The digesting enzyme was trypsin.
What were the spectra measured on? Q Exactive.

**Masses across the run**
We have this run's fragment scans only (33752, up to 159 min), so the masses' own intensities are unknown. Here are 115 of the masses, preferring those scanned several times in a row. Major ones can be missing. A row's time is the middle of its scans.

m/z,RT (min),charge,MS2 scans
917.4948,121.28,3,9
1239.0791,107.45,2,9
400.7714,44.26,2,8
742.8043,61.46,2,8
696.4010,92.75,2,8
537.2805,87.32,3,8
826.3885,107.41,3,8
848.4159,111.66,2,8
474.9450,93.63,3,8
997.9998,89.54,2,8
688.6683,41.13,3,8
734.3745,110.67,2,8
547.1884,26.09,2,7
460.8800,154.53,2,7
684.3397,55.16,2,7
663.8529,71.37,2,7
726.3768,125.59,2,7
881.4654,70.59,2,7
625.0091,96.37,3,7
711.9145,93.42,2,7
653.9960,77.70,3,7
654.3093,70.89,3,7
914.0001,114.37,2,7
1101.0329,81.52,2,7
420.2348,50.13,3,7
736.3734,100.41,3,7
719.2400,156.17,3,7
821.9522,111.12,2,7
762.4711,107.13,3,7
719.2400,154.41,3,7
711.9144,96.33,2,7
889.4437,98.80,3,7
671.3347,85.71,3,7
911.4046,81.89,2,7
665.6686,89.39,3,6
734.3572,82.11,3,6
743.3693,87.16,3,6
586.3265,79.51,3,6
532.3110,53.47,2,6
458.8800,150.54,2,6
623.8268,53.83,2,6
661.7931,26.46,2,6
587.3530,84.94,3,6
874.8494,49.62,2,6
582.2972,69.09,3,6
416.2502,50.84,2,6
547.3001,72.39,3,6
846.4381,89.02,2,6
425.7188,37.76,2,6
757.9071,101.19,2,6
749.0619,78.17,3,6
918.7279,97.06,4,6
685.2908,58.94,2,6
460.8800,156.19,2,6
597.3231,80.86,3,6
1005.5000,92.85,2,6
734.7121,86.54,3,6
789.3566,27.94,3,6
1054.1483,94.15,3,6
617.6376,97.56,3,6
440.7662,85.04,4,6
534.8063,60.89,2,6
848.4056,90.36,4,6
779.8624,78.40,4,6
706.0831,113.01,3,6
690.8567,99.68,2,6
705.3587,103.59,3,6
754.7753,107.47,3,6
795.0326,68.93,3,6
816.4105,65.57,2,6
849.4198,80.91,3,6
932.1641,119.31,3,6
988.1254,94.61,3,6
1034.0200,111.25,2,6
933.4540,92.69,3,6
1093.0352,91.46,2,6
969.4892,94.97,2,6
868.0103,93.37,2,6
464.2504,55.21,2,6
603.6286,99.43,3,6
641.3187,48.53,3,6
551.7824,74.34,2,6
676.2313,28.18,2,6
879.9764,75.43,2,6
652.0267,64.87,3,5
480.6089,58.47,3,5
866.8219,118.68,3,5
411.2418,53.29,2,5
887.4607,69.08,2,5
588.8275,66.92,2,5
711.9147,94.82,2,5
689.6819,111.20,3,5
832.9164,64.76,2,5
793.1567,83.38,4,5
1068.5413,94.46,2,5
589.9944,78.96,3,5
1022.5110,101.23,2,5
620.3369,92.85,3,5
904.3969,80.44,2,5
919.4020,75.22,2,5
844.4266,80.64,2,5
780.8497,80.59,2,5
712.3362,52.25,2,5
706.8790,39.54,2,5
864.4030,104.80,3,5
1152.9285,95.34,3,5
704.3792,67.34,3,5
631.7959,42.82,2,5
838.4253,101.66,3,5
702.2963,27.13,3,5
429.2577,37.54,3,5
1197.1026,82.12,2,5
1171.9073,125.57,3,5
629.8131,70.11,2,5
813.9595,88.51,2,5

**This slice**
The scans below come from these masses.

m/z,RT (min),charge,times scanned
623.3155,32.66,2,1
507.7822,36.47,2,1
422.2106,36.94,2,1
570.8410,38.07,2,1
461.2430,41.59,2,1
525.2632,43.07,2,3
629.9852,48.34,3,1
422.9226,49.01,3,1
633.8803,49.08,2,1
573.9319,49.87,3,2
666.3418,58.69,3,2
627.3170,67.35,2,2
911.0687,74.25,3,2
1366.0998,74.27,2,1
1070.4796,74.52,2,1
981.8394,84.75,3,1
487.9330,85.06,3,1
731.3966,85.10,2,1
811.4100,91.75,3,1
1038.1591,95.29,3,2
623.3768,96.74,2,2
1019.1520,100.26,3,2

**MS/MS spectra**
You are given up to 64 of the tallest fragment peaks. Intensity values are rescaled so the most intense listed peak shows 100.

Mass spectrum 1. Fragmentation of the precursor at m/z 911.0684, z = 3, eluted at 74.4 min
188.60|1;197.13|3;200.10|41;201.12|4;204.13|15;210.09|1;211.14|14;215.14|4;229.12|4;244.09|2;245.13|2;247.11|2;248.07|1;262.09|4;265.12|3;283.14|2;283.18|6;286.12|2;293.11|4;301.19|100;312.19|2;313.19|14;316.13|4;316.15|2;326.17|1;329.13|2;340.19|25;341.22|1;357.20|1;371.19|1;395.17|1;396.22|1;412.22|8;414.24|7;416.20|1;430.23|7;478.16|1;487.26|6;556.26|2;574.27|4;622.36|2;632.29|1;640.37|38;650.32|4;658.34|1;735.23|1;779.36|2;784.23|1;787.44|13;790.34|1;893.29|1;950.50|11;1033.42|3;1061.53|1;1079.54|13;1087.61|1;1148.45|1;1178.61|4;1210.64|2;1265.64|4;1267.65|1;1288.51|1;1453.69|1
Proposed peptide: AQITC[Carbamidomethyl]TDNEDGTC[Carbamidomethyl]SVEYFPLEPGK
Reliability: 0.99
Next best: none
Ions assigned:
- 301.19: y3+
- 200.10: b2+
- 640.37: y6+
- 340.19: internal PLE
- 204.13: y2+
- 313.19: b3+
- 211.14: internal PL
- 1079.54: y9+
- 787.44: y7+
- 950.50: y8+
- 412.22: y4-H2O+
- 414.24: b4+
- 430.23: y4+
- 283.18: y3-H2O+
- 487.26: internal FPLE
- 215.14: internal IT
- 262.09: internal TC[Carbamidomethyl]
- 229.12: internal VE
- 293.11: internal EY
- 574.27: b5+
- 201.12: internal VE-CO
- 1178.61: y10+
- 1265.64: y11+
- 1033.42: b9+
- 265.12: internal EY-CO
- 197.13: internal IT-H2O
- 316.15: internal SVE
- 245.13: internal FP
- 622.36: y6-H2O+
- 244.09: internal NE
- 556.26: b5-H2O+
- 478.16: internal TC[Carbamidomethyl]TD
- 1061.53: y9-H2O+
- 1288.51: b12-H2O+
- 248.07: internal C[Carbamidomethyl]S
- 1148.45: b10+
- 396.22: b4-H2O+
- 790.34: b7+

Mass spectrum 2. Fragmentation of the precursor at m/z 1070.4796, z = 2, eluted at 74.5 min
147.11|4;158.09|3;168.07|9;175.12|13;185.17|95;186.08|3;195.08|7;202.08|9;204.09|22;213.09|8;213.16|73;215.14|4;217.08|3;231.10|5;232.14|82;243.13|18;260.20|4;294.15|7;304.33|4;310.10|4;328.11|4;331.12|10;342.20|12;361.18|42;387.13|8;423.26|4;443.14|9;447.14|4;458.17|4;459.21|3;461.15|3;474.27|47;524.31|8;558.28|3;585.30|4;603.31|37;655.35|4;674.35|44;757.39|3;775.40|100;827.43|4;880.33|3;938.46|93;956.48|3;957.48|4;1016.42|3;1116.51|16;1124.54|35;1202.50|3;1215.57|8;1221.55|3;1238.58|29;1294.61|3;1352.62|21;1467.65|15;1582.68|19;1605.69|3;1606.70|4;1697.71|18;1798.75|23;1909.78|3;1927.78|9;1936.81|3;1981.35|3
Proposed peptide: VLETDDDNNWYTAELEGR
Reliability: 0.99
Next best: none
Ions assigned:
- 775.40: y7+
- 185.17: a2+
- 938.46: y8+
- 232.14: y2+
- 213.16: b2+
- 474.27: y4+
- 674.35: y6+
- 361.18: y3+
- 603.31: y5+
- 1124.54: y9+
- 1238.58: y10+
- 1798.75: y15+
- 1352.62: y11+
- 1582.68: y13+
- 1697.71: y14+
- 243.13: internal LE
- 1467.65: y12+
- 175.12: y1+
- 342.20: b3+
- 1927.78: y16+
- 213.09: internal ET-H2O
- 231.10: internal ET
- 215.14: internal LE-CO
- 585.30: y5-H2O+
- 447.14: internal TDDD
- 1221.55: y10-NH3+
- 1909.78: y16-H2O+
- 1016.42: b9+
- 461.15: internal ETDD
- 158.09: y1-NH3+
- 757.39: y7-H2O+
- 1202.50: b10+
- 558.28: b5+
- 459.21: internal LETD
- 217.08: internal TD

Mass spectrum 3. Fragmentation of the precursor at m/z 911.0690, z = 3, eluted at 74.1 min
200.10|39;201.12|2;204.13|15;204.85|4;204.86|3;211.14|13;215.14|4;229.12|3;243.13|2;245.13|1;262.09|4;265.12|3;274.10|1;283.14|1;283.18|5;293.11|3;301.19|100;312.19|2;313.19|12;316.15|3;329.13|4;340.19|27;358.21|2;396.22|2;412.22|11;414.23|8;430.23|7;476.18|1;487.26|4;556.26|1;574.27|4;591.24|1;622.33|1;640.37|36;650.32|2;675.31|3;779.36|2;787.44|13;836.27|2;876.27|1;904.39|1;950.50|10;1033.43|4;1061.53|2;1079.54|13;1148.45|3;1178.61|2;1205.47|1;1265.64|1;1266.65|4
The same precursor as scan 1 and at about the same time. Shared peaks include that scan's y3+, y4+, y6+, y7+, y8+, y9+, y10+ and y11+.
Proposed peptide: AQITC[Carbamidomethyl]TDNEDGTC[Carbamidomethyl]SVEYFPLEPGK
Reliability: 0.99
Next best: none
Ions assigned:
- 301.19: y3+
- 200.10: b2+
- 640.37: y6+
- 340.19: internal PLE
- 204.13: y2+
- 211.14: internal PL
- 1079.54: y9+
- 787.44: y7+
- 313.19: b3+
- 412.22: y4-H2O+
- 950.50: y8+
- 414.23: b4+
- 430.23: y4+
- 283.18: y3-H2O+
- 487.26: internal FPLE
- 262.09: internal TC[Carbamidomethyl]
- 215.14: internal IT
- 1033.43: b9+
- 574.27: b5+
- 1148.45: b10+
- 293.11: internal EY
- 316.15: internal SVE
- 265.12: internal EY-CO
- 675.31: b6+
- 229.12: internal VE
- 358.21: internal FPL
- 1178.61: y10+
- 243.13: internal LE
- 1061.53: y9-H2O+
- 201.12: internal VE-CO
- 396.22: b4-H2O+
- 1265.64: y11+
- 1205.47: b11+
- 556.26: b5-H2O+
- 245.13: internal FP
- 274.10: internal DGT
- 476.18: internal C[Carbamidomethyl]SVE
- 904.39: b8+

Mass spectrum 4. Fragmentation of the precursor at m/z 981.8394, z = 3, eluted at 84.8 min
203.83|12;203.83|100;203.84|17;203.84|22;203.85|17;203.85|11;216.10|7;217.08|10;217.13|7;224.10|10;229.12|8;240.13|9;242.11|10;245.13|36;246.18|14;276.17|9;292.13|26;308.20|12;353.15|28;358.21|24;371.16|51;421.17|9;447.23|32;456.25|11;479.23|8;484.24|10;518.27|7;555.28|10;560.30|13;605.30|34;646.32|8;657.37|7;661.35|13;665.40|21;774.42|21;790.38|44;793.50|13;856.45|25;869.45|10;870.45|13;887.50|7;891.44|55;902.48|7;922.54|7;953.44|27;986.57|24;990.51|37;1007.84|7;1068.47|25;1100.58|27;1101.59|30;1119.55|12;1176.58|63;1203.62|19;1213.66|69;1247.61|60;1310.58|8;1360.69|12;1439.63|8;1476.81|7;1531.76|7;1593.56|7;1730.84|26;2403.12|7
Proposed peptide: YQEKPPLPFIPGSEIAGEVTETGQEVK
Reliability: 0.99
Next best: none
Ions assigned:
- 1213.66: b10+
- 1176.58: y11+
- 1247.61: y12+
- 891.44: y8+
- 371.16: internal PGSE
- 990.51: y9+
- 1101.59: b9+ M+1
- 1100.58: b9+
- 292.13: b2+
- 1730.84: y17+
- 856.45: b7+
- 358.21: internal LPF
- 665.40: internal PPLPFI
- 246.18: y2+
- 560.30: y5+
- 661.35: y6+
- 1360.69: y13+
- 1119.55: y10+
- 308.20: internal PPL
- 555.28: internal PGSEIA
- 242.11: internal PGS
- 484.24: internal PGSEI
- 224.10: internal PGS-H2O
- 421.17: b3+
- 646.32: b5+

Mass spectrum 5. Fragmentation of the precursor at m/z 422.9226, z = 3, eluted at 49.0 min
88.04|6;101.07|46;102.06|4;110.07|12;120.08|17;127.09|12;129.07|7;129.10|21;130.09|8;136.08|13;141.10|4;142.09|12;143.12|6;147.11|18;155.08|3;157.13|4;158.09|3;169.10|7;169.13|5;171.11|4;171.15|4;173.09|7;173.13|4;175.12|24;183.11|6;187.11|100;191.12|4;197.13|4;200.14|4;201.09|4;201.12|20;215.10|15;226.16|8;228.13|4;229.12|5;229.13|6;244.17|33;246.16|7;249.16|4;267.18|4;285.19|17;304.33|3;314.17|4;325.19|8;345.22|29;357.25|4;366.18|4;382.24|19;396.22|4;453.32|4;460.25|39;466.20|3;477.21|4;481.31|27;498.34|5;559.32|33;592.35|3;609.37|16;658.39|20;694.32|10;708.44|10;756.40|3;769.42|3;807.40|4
Proposed peptide: KGVPVQVVDVAR
Reliability: 0.99
Next best: none
Ions assigned:
- 101.07: imm. Q
- 460.25: y4+
- 559.32: y5+
- 345.22: y3+
- 481.31: b5+
- 175.12: y1+
- 658.39: y6+
- 382.24: b4+
- 285.19: b3+
- 609.37: b6+
- 708.44: b7+
- 325.19: internal PVQ
- 169.10: b2-NH3+
- 246.16: y2+
- 88.04: imm. D
- 229.13: y2-NH3+
- 183.11: b4-NH3++
- 267.18: b3-H2O+
- 314.17: internal VVD
- 453.32: a5+
- 592.35: b6-NH3+
- 158.09: y1-NH3+
- 769.42: y7-NH3+

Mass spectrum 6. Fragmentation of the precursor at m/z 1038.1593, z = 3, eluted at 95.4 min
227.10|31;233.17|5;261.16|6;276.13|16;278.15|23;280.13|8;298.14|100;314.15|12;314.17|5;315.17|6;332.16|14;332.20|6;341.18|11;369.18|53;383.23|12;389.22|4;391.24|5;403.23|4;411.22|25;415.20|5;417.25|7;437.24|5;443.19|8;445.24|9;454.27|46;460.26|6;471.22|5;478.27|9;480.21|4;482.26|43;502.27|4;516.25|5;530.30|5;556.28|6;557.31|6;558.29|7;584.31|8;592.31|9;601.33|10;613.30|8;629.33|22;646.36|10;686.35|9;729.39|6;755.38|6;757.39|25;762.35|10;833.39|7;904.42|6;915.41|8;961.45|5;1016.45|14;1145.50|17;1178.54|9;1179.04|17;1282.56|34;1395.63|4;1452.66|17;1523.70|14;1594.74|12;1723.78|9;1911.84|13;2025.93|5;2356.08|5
Proposed peptide: APEALFQPSFLGMEAAGIHETC[Carbamidomethyl]YNSIMK
Reliability: 0.99
Next best: none
Ions assigned:
- 298.14: b3+
- 369.18: b4+
- 454.27: a5+
- 482.26: b5+
- 1282.56: y10+
- 227.10: internal PE
- 411.22: internal PEAL
- 757.39: b7+
- 278.15: y2+
- 629.33: b6+
- 1145.50: y9+
- 1452.66: y12+
- 1179.04: y21++ M+1
- 276.13: internal FQ
- 332.16: internal PSF
- 1016.45: y8+
- 1523.70: y13+
- 1911.84: y17+
- 314.15: internal PSF-H2O
- 1594.74: y14+
- 341.18: a4+
- 601.33: a6+
- 762.35: y13++
- 592.31: y5+
- 445.24: internal PSFL
- 1723.78: y15+
- 1178.54: y21++
- 478.27: y4+
- 686.35: internal PEALFQ
- 915.41: y7+
- 280.13: b3-H2O+
- 558.29: internal PEALF
- 755.38: y6+
- 729.39: a7+
- 315.17: internal NSI
- 332.20: internal ALF
- 261.16: internal LF
- 460.26: y4-H2O+
- 233.17: internal LF-CO
- 391.24: y3+
- 314.17: internal EAL
- 2356.08: y21+
- 389.22: internal LFQ
- 1395.63: y11+
- 502.27: internal PSFLG

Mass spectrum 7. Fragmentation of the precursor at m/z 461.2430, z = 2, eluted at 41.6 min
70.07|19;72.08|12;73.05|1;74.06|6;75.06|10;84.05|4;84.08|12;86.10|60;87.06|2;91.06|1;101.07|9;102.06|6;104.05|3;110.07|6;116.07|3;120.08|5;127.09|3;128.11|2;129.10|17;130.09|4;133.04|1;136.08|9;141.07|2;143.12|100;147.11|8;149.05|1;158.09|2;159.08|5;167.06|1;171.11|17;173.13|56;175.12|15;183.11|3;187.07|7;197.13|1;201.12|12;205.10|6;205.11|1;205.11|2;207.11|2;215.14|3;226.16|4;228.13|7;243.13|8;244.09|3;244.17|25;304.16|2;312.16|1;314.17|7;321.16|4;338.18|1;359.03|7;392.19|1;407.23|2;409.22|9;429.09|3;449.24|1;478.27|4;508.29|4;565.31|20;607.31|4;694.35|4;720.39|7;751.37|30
Proposed peptide: GIGEGVAYR
Reliability: 0.99
Next best: none
Ions assigned:
- 143.12: a2+
- 86.10: imm. L/I
- 751.37: y7+
- 565.31: y5+
- 171.11: b2+
- 175.12: y1+
- 72.08: imm. V
- 409.22: y3+
- 136.08: imm. Y
- 228.13: b3+
- 187.07: internal GE
- 102.06: imm. E
- 159.08: internal GE-CO
- 84.05: imm. E-H2O
- 321.16: y2-NH3+
- 694.35: y6+
- 508.29: y4+
- 244.09: internal GEG
- 158.09: y1-NH3+
- 338.18: y2+
- 392.19: y3-NH3+

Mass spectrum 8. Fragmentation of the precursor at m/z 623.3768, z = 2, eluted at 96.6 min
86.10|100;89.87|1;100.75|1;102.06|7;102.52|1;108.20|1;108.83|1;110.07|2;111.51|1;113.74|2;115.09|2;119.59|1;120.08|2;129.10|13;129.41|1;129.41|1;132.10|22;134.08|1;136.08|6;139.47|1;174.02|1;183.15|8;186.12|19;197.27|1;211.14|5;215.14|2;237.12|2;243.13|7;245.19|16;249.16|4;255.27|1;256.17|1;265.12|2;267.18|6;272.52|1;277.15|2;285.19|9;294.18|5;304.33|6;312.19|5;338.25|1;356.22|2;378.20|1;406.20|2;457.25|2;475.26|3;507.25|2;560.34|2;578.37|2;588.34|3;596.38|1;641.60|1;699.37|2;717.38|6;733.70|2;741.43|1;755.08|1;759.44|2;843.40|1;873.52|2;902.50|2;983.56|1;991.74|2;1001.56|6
Proposed peptide: GKVPLTYLELL
Reliability: 0.99
Next best: none
Ions assigned:
- 86.10: imm. L/I
- 132.10: y1+
- 186.12: b2+
- 245.19: y2+
- 285.19: b3+
- 183.15: internal PL-CO
- 102.06: imm. E
- 243.13: internal LE
- 1001.56: b9+
- 136.08: imm. Y
- 717.38: internal PLTYLE
- 267.18: b3-H2O+
- 211.14: internal PL
- 294.18: internal PLT-H2O
- 312.19: internal PLT
- 249.16: internal YL-CO
- 588.34: internal PLTYL
- 475.26: internal PLTY
- 406.20: internal YLE
- 237.12: internal TY-CO
- 215.14: internal LT
- 277.15: internal YL
- 759.44: b7+
- 578.37: b6-H2O+
- 356.22: y3-H2O+
- 507.25: internal TYLE
- 265.12: internal TY
- 983.56: b9-H2O+
- 596.38: b6+
- 741.43: b7-H2O+
- 378.20: internal LTY

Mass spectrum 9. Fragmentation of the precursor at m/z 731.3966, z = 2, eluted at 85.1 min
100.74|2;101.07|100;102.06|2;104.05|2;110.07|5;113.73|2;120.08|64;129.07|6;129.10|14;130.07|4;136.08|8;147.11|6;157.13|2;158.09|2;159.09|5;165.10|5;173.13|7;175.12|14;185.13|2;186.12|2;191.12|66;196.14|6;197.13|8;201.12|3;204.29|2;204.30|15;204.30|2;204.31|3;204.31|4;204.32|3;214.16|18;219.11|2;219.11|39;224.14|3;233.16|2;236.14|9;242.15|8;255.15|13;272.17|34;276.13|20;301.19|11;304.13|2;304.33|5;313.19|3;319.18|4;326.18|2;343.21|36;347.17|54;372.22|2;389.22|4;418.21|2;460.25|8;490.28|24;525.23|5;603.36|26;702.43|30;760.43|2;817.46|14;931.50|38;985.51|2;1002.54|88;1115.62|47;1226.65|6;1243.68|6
Proposed peptide: AFQIANDVLFAPR
Reliability: 0.99
Next best: none
Ions assigned:
- 101.07: imm. Q
- 1002.54: y9+
- 191.12: a2+
- 120.08: imm. F
- 347.17: b3+
- 1115.62: y10+
- 219.11: b2+
- 931.50: y8+
- 343.21: y3+
- 272.17: y2+
- 702.43: y6+
- 603.36: y5+
- 490.28: y4+
- 276.13: internal FQ
- 214.16: internal QI-CO
- 175.12: y1+
- 817.46: y7+
- 255.15: y2-NH3+
- 460.25: b4+
- 242.15: internal QI
- 1243.68: y11+
- 1226.65: y11-NH3+
- 319.18: a3+
- 389.22: internal FQI
- 313.19: internal QIA
- 985.51: y9-NH3+
- 326.18: y3-NH3+
- 185.13: internal IA
- 157.13: internal IA-CO
- 158.09: y1-NH3+

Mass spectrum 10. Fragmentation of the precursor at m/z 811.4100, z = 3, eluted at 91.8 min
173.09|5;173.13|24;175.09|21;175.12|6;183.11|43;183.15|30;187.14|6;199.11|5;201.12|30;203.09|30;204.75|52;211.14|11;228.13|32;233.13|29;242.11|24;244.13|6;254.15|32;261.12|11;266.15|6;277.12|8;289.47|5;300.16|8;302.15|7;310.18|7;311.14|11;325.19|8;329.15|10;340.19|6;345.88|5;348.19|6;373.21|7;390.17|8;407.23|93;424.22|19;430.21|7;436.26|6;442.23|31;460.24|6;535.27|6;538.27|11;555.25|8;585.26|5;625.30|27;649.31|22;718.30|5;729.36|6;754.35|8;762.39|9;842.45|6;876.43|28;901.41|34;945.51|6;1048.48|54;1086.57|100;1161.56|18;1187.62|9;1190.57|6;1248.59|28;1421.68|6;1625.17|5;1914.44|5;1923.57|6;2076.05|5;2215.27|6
Proposed peptide: AMVQIGELSANMTPLNINQMTR
Reliability: 0.99
Next best: none
Ions assigned:
- 1086.57: y9+
- 203.09: b2+
- 876.43: y7+
- 649.31: y5+
- 175.09: a2+
- 762.39: y6+
- 1187.62: y10+
- 325.19: internal PLN
- 300.16: internal IGE
- 302.15: b3+
- 430.21: b4+
- 175.12: y1+
- 729.36: b7+
- 535.27: y4+
- 842.45: b8+

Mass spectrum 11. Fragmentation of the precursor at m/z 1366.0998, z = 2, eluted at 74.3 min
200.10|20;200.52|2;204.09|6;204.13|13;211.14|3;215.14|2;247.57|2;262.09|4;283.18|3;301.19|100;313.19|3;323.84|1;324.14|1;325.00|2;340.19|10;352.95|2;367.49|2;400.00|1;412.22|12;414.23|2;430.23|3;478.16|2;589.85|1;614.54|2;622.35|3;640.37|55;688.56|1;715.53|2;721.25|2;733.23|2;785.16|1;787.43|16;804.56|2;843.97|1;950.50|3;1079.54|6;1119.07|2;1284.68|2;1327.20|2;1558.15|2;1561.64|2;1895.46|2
The same neutral mass as scan 3, at another charge and at about the same time. Shared peaks include scan 3's b4+, y2+, y3+, y4+, y6+, y7+, y8+ and y9+.
Proposed peptide: AQITC[Carbamidomethyl]TDNEDGTC[Carbamidomethyl]SVEYFPLEPGK
Reliability: 0.90
Next best: none
Ions assigned:
- 301.19: y3+
- 640.37: y6+
- 200.10: b2+
- 787.43: y7+
- 204.13: y2+
- 412.22: y4-H2O+
- 340.19: internal PLE
- 1079.54: y9+
- 262.09: internal TC[Carbamidomethyl]
- 950.50: y8+
- 430.23: y4+
- 211.14: internal PL
- 313.19: b3+
- 622.35: y6-H2O+
- 283.18: y3-H2O+
- 414.23: b4+
- 215.14: internal IT
- 478.16: internal TC[Carbamidomethyl]TD

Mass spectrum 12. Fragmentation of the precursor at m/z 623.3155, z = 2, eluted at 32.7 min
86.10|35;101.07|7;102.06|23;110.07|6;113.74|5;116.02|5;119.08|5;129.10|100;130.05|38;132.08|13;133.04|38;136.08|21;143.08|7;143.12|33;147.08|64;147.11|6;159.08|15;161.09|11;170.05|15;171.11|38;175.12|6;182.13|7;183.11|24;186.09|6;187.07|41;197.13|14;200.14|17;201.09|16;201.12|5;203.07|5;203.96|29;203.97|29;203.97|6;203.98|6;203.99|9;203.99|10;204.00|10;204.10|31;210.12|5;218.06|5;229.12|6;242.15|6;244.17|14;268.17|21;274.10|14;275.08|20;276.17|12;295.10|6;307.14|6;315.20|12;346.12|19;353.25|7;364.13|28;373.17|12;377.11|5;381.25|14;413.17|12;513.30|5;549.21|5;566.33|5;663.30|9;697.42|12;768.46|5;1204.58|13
Proposed peptide: TSKPVAIANC[Carbamidomethyl]GQ
Reliability: 0.99
Next best: none
Ions assigned:
- 147.08: y1+
- 187.07: y2-NH3+
- 130.05: y1-NH3+
- 133.04: imm. C(cam)
- 86.10: imm. L/I
- 204.10: y2+
- 364.13: y3+
- 268.17: internal PVA
- 346.12: y3-H2O+
- 381.25: internal PVAI
- 697.42: b7+
- 161.09: a2+
- 101.07: imm. Q
- 186.09: y2-H2O+
- 566.33: b6-H2O+
- 549.21: y5+
- 513.30: b5+
- 768.46: b8+

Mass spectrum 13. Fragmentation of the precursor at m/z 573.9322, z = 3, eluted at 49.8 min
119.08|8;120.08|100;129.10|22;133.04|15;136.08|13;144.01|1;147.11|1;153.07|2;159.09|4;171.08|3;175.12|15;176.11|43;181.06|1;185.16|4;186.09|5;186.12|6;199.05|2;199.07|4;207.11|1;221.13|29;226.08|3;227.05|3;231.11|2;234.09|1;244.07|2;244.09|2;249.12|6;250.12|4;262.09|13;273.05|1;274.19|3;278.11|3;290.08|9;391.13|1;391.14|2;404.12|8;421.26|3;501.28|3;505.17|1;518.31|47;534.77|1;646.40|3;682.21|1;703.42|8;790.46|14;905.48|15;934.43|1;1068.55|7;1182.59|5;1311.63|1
Proposed peptide: FTC[Carbamidomethyl]ENYDSGKPFVR
Reliability: 0.99
Next best: none
Ions assigned:
- 120.08: imm. F
- 518.31: y4+
- 221.13: a2+
- 133.04: imm. C(cam)
- 905.48: y8+
- 175.12: y1+
- 790.46: y7+
- 136.08: imm. Y
- 262.09: internal TC[Carbamidomethyl]
- 290.08: internal C[Carbamidomethyl]E
- 703.42: y6+
- 404.12: internal C[Carbamidomethyl]EN
- 1068.55: y9+
- 186.12: internal GK
- 249.12: b2+
- 1182.59: y10+
- 250.12: internal NY-CO
- 226.08: internal EN-H2O
- 646.40: y5+
- 501.28: y4-NH3+
- 274.19: y2+
- 421.26: y3+
- 278.11: internal NY
- 244.09: internal EN
- 391.14: b3-H2O+
- 231.11: b2-H2O+
- 244.07: internal TC[Carbamidomethyl]-H2O
- 391.13: internal TC[Carbamidomethyl]E
- 1311.63: y11+
- 534.77: y9++
- 505.17: internal TC[Carbamidomethyl]EN
- 234.09: internal TC[Carbamidomethyl]-CO

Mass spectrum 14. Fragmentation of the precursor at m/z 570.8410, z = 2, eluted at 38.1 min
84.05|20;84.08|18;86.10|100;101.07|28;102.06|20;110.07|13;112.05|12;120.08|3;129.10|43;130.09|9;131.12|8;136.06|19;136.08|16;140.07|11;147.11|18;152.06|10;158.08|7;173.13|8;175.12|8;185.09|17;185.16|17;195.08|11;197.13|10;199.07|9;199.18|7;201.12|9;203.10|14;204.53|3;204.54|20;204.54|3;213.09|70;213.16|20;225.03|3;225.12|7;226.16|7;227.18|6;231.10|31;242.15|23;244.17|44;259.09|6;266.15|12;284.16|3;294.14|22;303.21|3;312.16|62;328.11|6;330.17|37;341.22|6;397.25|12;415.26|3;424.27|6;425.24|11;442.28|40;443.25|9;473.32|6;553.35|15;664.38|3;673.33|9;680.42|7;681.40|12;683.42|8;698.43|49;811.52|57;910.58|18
Proposed peptide: ETVLQPGLRK
Reliability: 0.99
Next best: none
Ions assigned:
- 86.10: imm. L/I
- 213.09: b2-H2O+
- 312.16: b3-H2O+
- 811.52: y7+
- 698.43: y6+
- 129.10: y1-H2O+
- 330.17: b3+
- 231.10: b2+
- 101.07: imm. Q
- 242.15: internal LQ
- 84.05: imm. E-H2O
- 213.16: internal VL
- 102.06: a1+
- 910.58: y8+
- 147.11: y1+
- 84.08: imm. K-NH3
- 185.16: internal VL-CO
- 553.35: y5-NH3+
- 203.10: a2+
- 681.40: y6-NH3+
- 425.24: b4-H2O+
- 130.09: y1-NH3+
- 443.25: b4+
- 201.12: internal TV
- 173.13: internal TV-CO
- 341.22: internal VLQ
- 424.27: internal PGLR
- 473.32: y4+
- 415.26: a4+
- 303.21: y2+

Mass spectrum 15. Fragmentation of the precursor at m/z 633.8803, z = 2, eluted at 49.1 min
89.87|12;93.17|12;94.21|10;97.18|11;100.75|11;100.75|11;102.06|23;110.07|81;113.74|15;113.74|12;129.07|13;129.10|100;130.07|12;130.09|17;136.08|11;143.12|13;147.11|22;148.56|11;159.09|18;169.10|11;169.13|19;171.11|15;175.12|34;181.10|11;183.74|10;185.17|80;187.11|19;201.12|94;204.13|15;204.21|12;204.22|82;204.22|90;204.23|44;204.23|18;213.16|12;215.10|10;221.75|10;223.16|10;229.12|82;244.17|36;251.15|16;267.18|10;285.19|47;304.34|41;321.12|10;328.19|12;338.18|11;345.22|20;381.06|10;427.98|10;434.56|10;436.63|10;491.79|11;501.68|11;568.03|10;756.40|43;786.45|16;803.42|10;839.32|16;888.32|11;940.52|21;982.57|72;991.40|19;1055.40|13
Same neutral mass as scan 5, at another charge and at about the same time. The peaks in common include that scan's b3+, y1+ and y3+.
Proposed peptide: KGVPVQVVDVAR
Reliability: 0.90
Next best: none
Ions assigned:
- 982.57: y9+
- 285.19: b3+
- 175.12: y1+
- 345.22: y3+
- 786.45: y7+
- 491.79: y9++
- 169.10: b2-NH3+
- 267.18: b3-H2O+

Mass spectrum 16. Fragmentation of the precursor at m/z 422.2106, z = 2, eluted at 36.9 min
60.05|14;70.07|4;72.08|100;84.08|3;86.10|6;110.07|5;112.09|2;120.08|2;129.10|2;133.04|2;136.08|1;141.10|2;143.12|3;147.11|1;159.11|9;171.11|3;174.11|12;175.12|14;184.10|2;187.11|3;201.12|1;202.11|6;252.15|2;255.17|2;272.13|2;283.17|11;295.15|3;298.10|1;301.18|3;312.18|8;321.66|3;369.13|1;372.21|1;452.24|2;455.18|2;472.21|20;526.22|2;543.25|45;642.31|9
Proposed peptide: no reliable match

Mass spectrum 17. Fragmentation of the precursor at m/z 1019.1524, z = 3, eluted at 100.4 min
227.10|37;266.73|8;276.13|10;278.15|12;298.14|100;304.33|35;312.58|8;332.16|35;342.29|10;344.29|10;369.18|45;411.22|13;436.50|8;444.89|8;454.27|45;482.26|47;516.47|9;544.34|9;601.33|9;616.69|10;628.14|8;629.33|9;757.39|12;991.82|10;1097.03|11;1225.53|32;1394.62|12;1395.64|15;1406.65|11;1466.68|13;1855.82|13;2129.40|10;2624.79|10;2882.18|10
Compared with scan 6, the neutral mass is about 57.02 Da lighter. Shared peaks include scan 6's b3+, b4+, b5+, b6+, b7+ and y2+. Shifted by that mass: that scan's y10+ to 1225.53, y12+ to 1395.64, y13+ to 1466.68.
Proposed peptide: APEALFQPSFLGMEAAGIHETCYNSIMK
Reliability: 0.90
Next best: none
Ions assigned:
- 298.14: b3+
- 482.26: b5+
- 454.27: a5+
- 369.18: b4+
- 227.10: internal PE
- 332.16: internal PSF
- 1225.53: y10+
- 1395.64: y12+
- 411.22: internal PEAL
- 1466.68: y13+
- 278.15: y2+
- 757.39: b7+
- 276.13: internal FQ
- 601.33: a6+
- 629.33: b6+

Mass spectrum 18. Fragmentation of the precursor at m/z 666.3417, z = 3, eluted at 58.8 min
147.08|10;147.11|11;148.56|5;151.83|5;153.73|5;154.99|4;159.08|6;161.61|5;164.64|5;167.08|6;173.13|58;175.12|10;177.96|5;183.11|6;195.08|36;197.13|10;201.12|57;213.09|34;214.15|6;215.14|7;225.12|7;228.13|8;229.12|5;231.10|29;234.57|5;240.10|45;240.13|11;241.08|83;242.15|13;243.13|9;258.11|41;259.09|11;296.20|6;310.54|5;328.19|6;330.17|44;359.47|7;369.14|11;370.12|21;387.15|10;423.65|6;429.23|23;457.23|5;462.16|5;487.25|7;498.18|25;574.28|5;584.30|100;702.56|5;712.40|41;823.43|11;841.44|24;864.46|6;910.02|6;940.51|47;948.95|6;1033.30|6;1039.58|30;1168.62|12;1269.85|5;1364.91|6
Proposed peptide: EEEQISIEVVEKPPNEK
Reliability: 0.99
Next best: none
Ions assigned:
- 584.30: y5+
- 241.08: b2-H2O+
- 173.13: internal IS-CO
- 201.12: internal IS
- 940.51: y8+
- 240.10: internal EQ-H2O
- 330.17: internal SIE
- 712.40: y6+
- 258.11: internal EQ
- 1039.58: y9+
- 231.10: a2+
- 498.18: b4-H2O+
- 841.44: y7+
- 429.23: internal SIEV
- 370.12: b3-H2O+
- 242.15: internal QI
- 1168.62: y10+
- 147.11: y1+
- 369.14: internal EEQ-H2O
- 259.09: b2+
- 823.43: y7-H2O+
- 387.15: internal EEQ
- 243.13: internal IE
- 487.25: y4+
- 225.12: internal IE-H2O
- 215.14: internal IE-CO
- 214.15: internal QI-CO
- 328.19: internal EVV
- 183.11: internal IS-H2O
- 457.23: internal EVVE
- 229.12: internal EV

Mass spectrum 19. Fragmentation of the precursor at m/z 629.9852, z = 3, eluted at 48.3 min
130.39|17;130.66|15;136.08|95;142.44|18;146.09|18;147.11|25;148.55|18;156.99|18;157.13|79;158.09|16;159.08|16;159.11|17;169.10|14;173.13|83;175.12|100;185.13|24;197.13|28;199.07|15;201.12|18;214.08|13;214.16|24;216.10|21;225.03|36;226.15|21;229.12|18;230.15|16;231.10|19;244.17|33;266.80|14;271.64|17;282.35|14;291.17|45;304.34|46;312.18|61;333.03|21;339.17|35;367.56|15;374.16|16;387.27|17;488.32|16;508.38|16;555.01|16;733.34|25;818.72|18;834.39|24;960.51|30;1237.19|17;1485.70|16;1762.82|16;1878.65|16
Proposed peptide: not identified

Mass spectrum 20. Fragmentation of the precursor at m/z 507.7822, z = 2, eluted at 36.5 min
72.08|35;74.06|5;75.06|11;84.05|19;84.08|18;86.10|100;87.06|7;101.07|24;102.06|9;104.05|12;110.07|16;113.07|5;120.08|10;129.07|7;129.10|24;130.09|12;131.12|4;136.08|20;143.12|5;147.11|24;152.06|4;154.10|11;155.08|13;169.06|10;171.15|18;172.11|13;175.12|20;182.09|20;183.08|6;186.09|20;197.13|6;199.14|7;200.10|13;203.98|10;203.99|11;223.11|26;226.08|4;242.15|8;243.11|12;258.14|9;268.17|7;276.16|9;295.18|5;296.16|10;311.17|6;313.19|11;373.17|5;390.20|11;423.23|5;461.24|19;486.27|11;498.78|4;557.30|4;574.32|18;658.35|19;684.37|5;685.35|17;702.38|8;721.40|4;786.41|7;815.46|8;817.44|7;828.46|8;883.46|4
Proposed peptide: QAIQLANEK
Reliability: 0.99
Next best: none
Ions assigned:
- 86.10: imm. L/I
- 101.07: a1+
- 147.11: y1+
- 129.10: y1-H2O+
- 186.09: internal AN
- 182.09: b2-H2O+
- 84.05: imm. E-H2O
- 461.24: y4+
- 574.32: y5+
- 84.08: imm. K-NH3
- 685.35: y6-NH3+
- 172.11: a2+
- 200.10: b2+
- 130.09: y1-NH3+
- 390.20: y3+
- 313.19: b3+
- 296.16: b3-NH3+
- 258.14: y2-H2O+
- 276.16: y2+
- 102.06: imm. E
- 815.46: y7+
- 242.15: internal IQ
- 702.38: y6+
- 87.06: imm. N
- 183.08: b2-NH3+
- 295.18: b3-H2O+
- 684.37: y6-H2O+
- 423.23: b4-H2O+
- 373.17: y3-NH3+
- 498.78: prec-H2O++
- 721.40: b7-H2O+

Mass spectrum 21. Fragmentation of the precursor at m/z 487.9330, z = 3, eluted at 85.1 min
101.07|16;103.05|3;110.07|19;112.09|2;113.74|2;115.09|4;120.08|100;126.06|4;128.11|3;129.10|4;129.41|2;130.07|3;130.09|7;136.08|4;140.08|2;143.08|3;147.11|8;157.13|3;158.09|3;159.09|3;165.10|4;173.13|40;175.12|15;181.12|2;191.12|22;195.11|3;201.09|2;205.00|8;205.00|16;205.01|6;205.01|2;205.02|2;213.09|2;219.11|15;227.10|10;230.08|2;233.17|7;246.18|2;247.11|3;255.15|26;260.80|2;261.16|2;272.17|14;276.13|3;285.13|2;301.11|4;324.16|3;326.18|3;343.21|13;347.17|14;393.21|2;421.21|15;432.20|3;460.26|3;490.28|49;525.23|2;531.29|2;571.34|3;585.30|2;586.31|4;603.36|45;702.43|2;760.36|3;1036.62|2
The same neutral mass as scan 9, at another charge and at about the same time. Shared peaks include that scan's b3+, b4+, y1+, y2+, y3+, y4+, y5+ and y6+.
Proposed peptide: AFQIANDVLFAPR
Reliability: 0.99
Next best: none
Ions assigned:
- 120.08: imm. F
- 490.28: y4+
- 603.36: y5+
- 255.15: y2-NH3+
- 191.12: a2+
- 101.07: imm. Q
- 219.11: b2+
- 175.12: y1+
- 272.17: y2+
- 347.17: b3+
- 343.21: y3+
- 233.17: internal LF-CO
- 301.11: internal AND
- 760.36: b7+
- 276.13: internal FQ
- 158.09: y1-NH3+
- 460.26: b4+
- 326.18: y3-NH3+
- 702.43: y6+
- 112.09: imm. R-NH3
- 261.16: internal LF
- 230.08: internal ND
- 531.29: b5+

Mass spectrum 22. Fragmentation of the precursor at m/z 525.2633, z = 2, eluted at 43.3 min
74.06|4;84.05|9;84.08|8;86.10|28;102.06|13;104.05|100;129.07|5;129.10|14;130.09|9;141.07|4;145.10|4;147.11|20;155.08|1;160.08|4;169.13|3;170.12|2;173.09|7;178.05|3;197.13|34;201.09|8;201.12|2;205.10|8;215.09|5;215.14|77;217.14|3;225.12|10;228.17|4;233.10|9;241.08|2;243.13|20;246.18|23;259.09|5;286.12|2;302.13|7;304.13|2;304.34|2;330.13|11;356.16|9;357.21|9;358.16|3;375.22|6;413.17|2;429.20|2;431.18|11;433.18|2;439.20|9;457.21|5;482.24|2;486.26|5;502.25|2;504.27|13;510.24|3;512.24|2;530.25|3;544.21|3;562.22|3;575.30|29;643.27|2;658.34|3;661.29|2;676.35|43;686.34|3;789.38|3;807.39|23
Proposed peptide: ELMTAEEVK
Reliability: 0.99
Next best: none
Ions assigned:
- 104.05: imm. M
- 215.14: a2+
- 676.35: y6+
- 575.30: y5+
- 86.10: imm. L/I
- 807.39: y7+
- 246.18: y2+
- 147.11: y1+
- 243.13: b2+
- 129.10: y1-H2O+
- 504.27: y4+
- 102.06: a1+
- 431.18: internal TAEE
- 330.13: internal AEE
- 225.12: b2-H2O+
- 357.21: y3-H2O+
- 84.05: imm. E-H2O
- 356.16: b3-H2O+
- 233.10: internal MT
- 130.09: y1-NH3+
- 205.10: internal MT-CO
- 84.08: imm. K-NH3
- 201.09: internal AE
- 302.13: internal TAE
- 173.09: internal TA
- 375.22: y3+
- 215.09: internal MT-H2O
- 259.09: internal EE
- 486.26: y4-H2O+
- 457.21: b4-H2O+
- 74.06: imm. T
- 228.17: y2-H2O+
- 145.10: internal TA-CO
- 789.38: y7-H2O+
- 358.16: internal EEV
- 658.34: y6-H2O+
- 286.12: internal MTA-H2O
- 433.18: internal MTAE
- 241.08: internal EE-H2O
- 304.13: internal MTA
- 429.20: internal AEEV
- 155.08: internal TA-H2O

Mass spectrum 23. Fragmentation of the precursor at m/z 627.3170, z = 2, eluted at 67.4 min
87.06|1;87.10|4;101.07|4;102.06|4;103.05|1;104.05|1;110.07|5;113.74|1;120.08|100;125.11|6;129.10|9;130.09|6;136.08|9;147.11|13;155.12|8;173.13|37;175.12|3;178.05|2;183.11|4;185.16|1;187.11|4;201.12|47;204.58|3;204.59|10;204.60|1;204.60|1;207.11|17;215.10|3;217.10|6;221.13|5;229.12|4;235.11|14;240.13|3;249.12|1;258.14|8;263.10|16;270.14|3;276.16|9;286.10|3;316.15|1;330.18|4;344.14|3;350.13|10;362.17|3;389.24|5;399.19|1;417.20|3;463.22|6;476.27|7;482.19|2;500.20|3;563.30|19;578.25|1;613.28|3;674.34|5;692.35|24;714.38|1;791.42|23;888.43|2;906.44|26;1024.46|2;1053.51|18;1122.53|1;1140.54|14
Proposed peptide: LSFDVESSIEK
Reliability: 0.75
Next best: none
Ions assigned:
- 120.08: imm. F
- 201.12: b2+
- 173.13: a2+
- 906.44: y8+
- 692.35: y6+
- 791.42: y7+
- 563.30: y5+
- 1053.51: y9+
- 207.11: internal SF-CO
- 263.10: internal FD
- 235.11: internal SF
- 1140.54: y10+
- 147.11: y1+
- 350.13: internal SFD
- 129.10: y1-H2O+
- 276.16: y2+
- 258.14: y2-H2O+
- 476.27: y4+
- 130.09: y1-NH3+
- 217.10: internal SF-H2O
- 463.22: b4+
- 389.24: y3+
- 674.34: y6-H2O+
- 330.18: b3-H2O+
- 102.06: imm. E
- 183.11: b2-H2O+
- 187.11: internal DV-CO
- 229.12: internal VE
- 344.14: internal DVE
- 362.17: internal FDV
- 417.20: internal ESSI
- 215.10: internal DV
- 888.43: y8-H2O+
- 1122.53: y10-H2O+
- 316.15: internal VES

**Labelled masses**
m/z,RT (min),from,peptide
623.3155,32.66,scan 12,TSKPVAIANC[Carbamidomethyl]GQ
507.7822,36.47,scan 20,QAIQLANEK
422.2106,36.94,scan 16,no label
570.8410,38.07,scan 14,ETVLQPGLRK
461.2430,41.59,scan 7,GIGEGVAYR
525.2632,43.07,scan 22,ELMTAEEVK
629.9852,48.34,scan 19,no label
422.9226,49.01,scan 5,KGVPVQVVDVAR
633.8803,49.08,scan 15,KGVPVQVVDVAR
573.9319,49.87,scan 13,FTC[Carbamidomethyl]ENYDSGKPFVR
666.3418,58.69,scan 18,EEEQISIEVVEKPPNEK
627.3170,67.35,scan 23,LSFDVESSIEK (uncertain)
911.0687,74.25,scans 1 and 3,AQITC[Carbamidomethyl]TDNEDGTC[Carbamidomethyl]SVEYFPLEPGK
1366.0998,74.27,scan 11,AQITC[Carbamidomethyl]TDNEDGTC[Carbamidomethyl]SVEYFPLEPGK
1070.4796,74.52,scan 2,VLETDDDNNWYTAELEGR
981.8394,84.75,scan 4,YQEKPPLPFIPGSEIAGEVTETGQEVK
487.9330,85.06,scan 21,AFQIANDVLFAPR
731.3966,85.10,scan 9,AFQIANDVLFAPR
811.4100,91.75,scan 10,AMVQIGELSANMTPLNINQMTR
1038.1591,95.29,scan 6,APEALFQPSFLGMEAAGIHETC[Carbamidomethyl]YNSIMK
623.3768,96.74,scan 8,GKVPLTYLELL
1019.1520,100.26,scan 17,APEALFQPSFLGMEAAGIHETCYNSIMK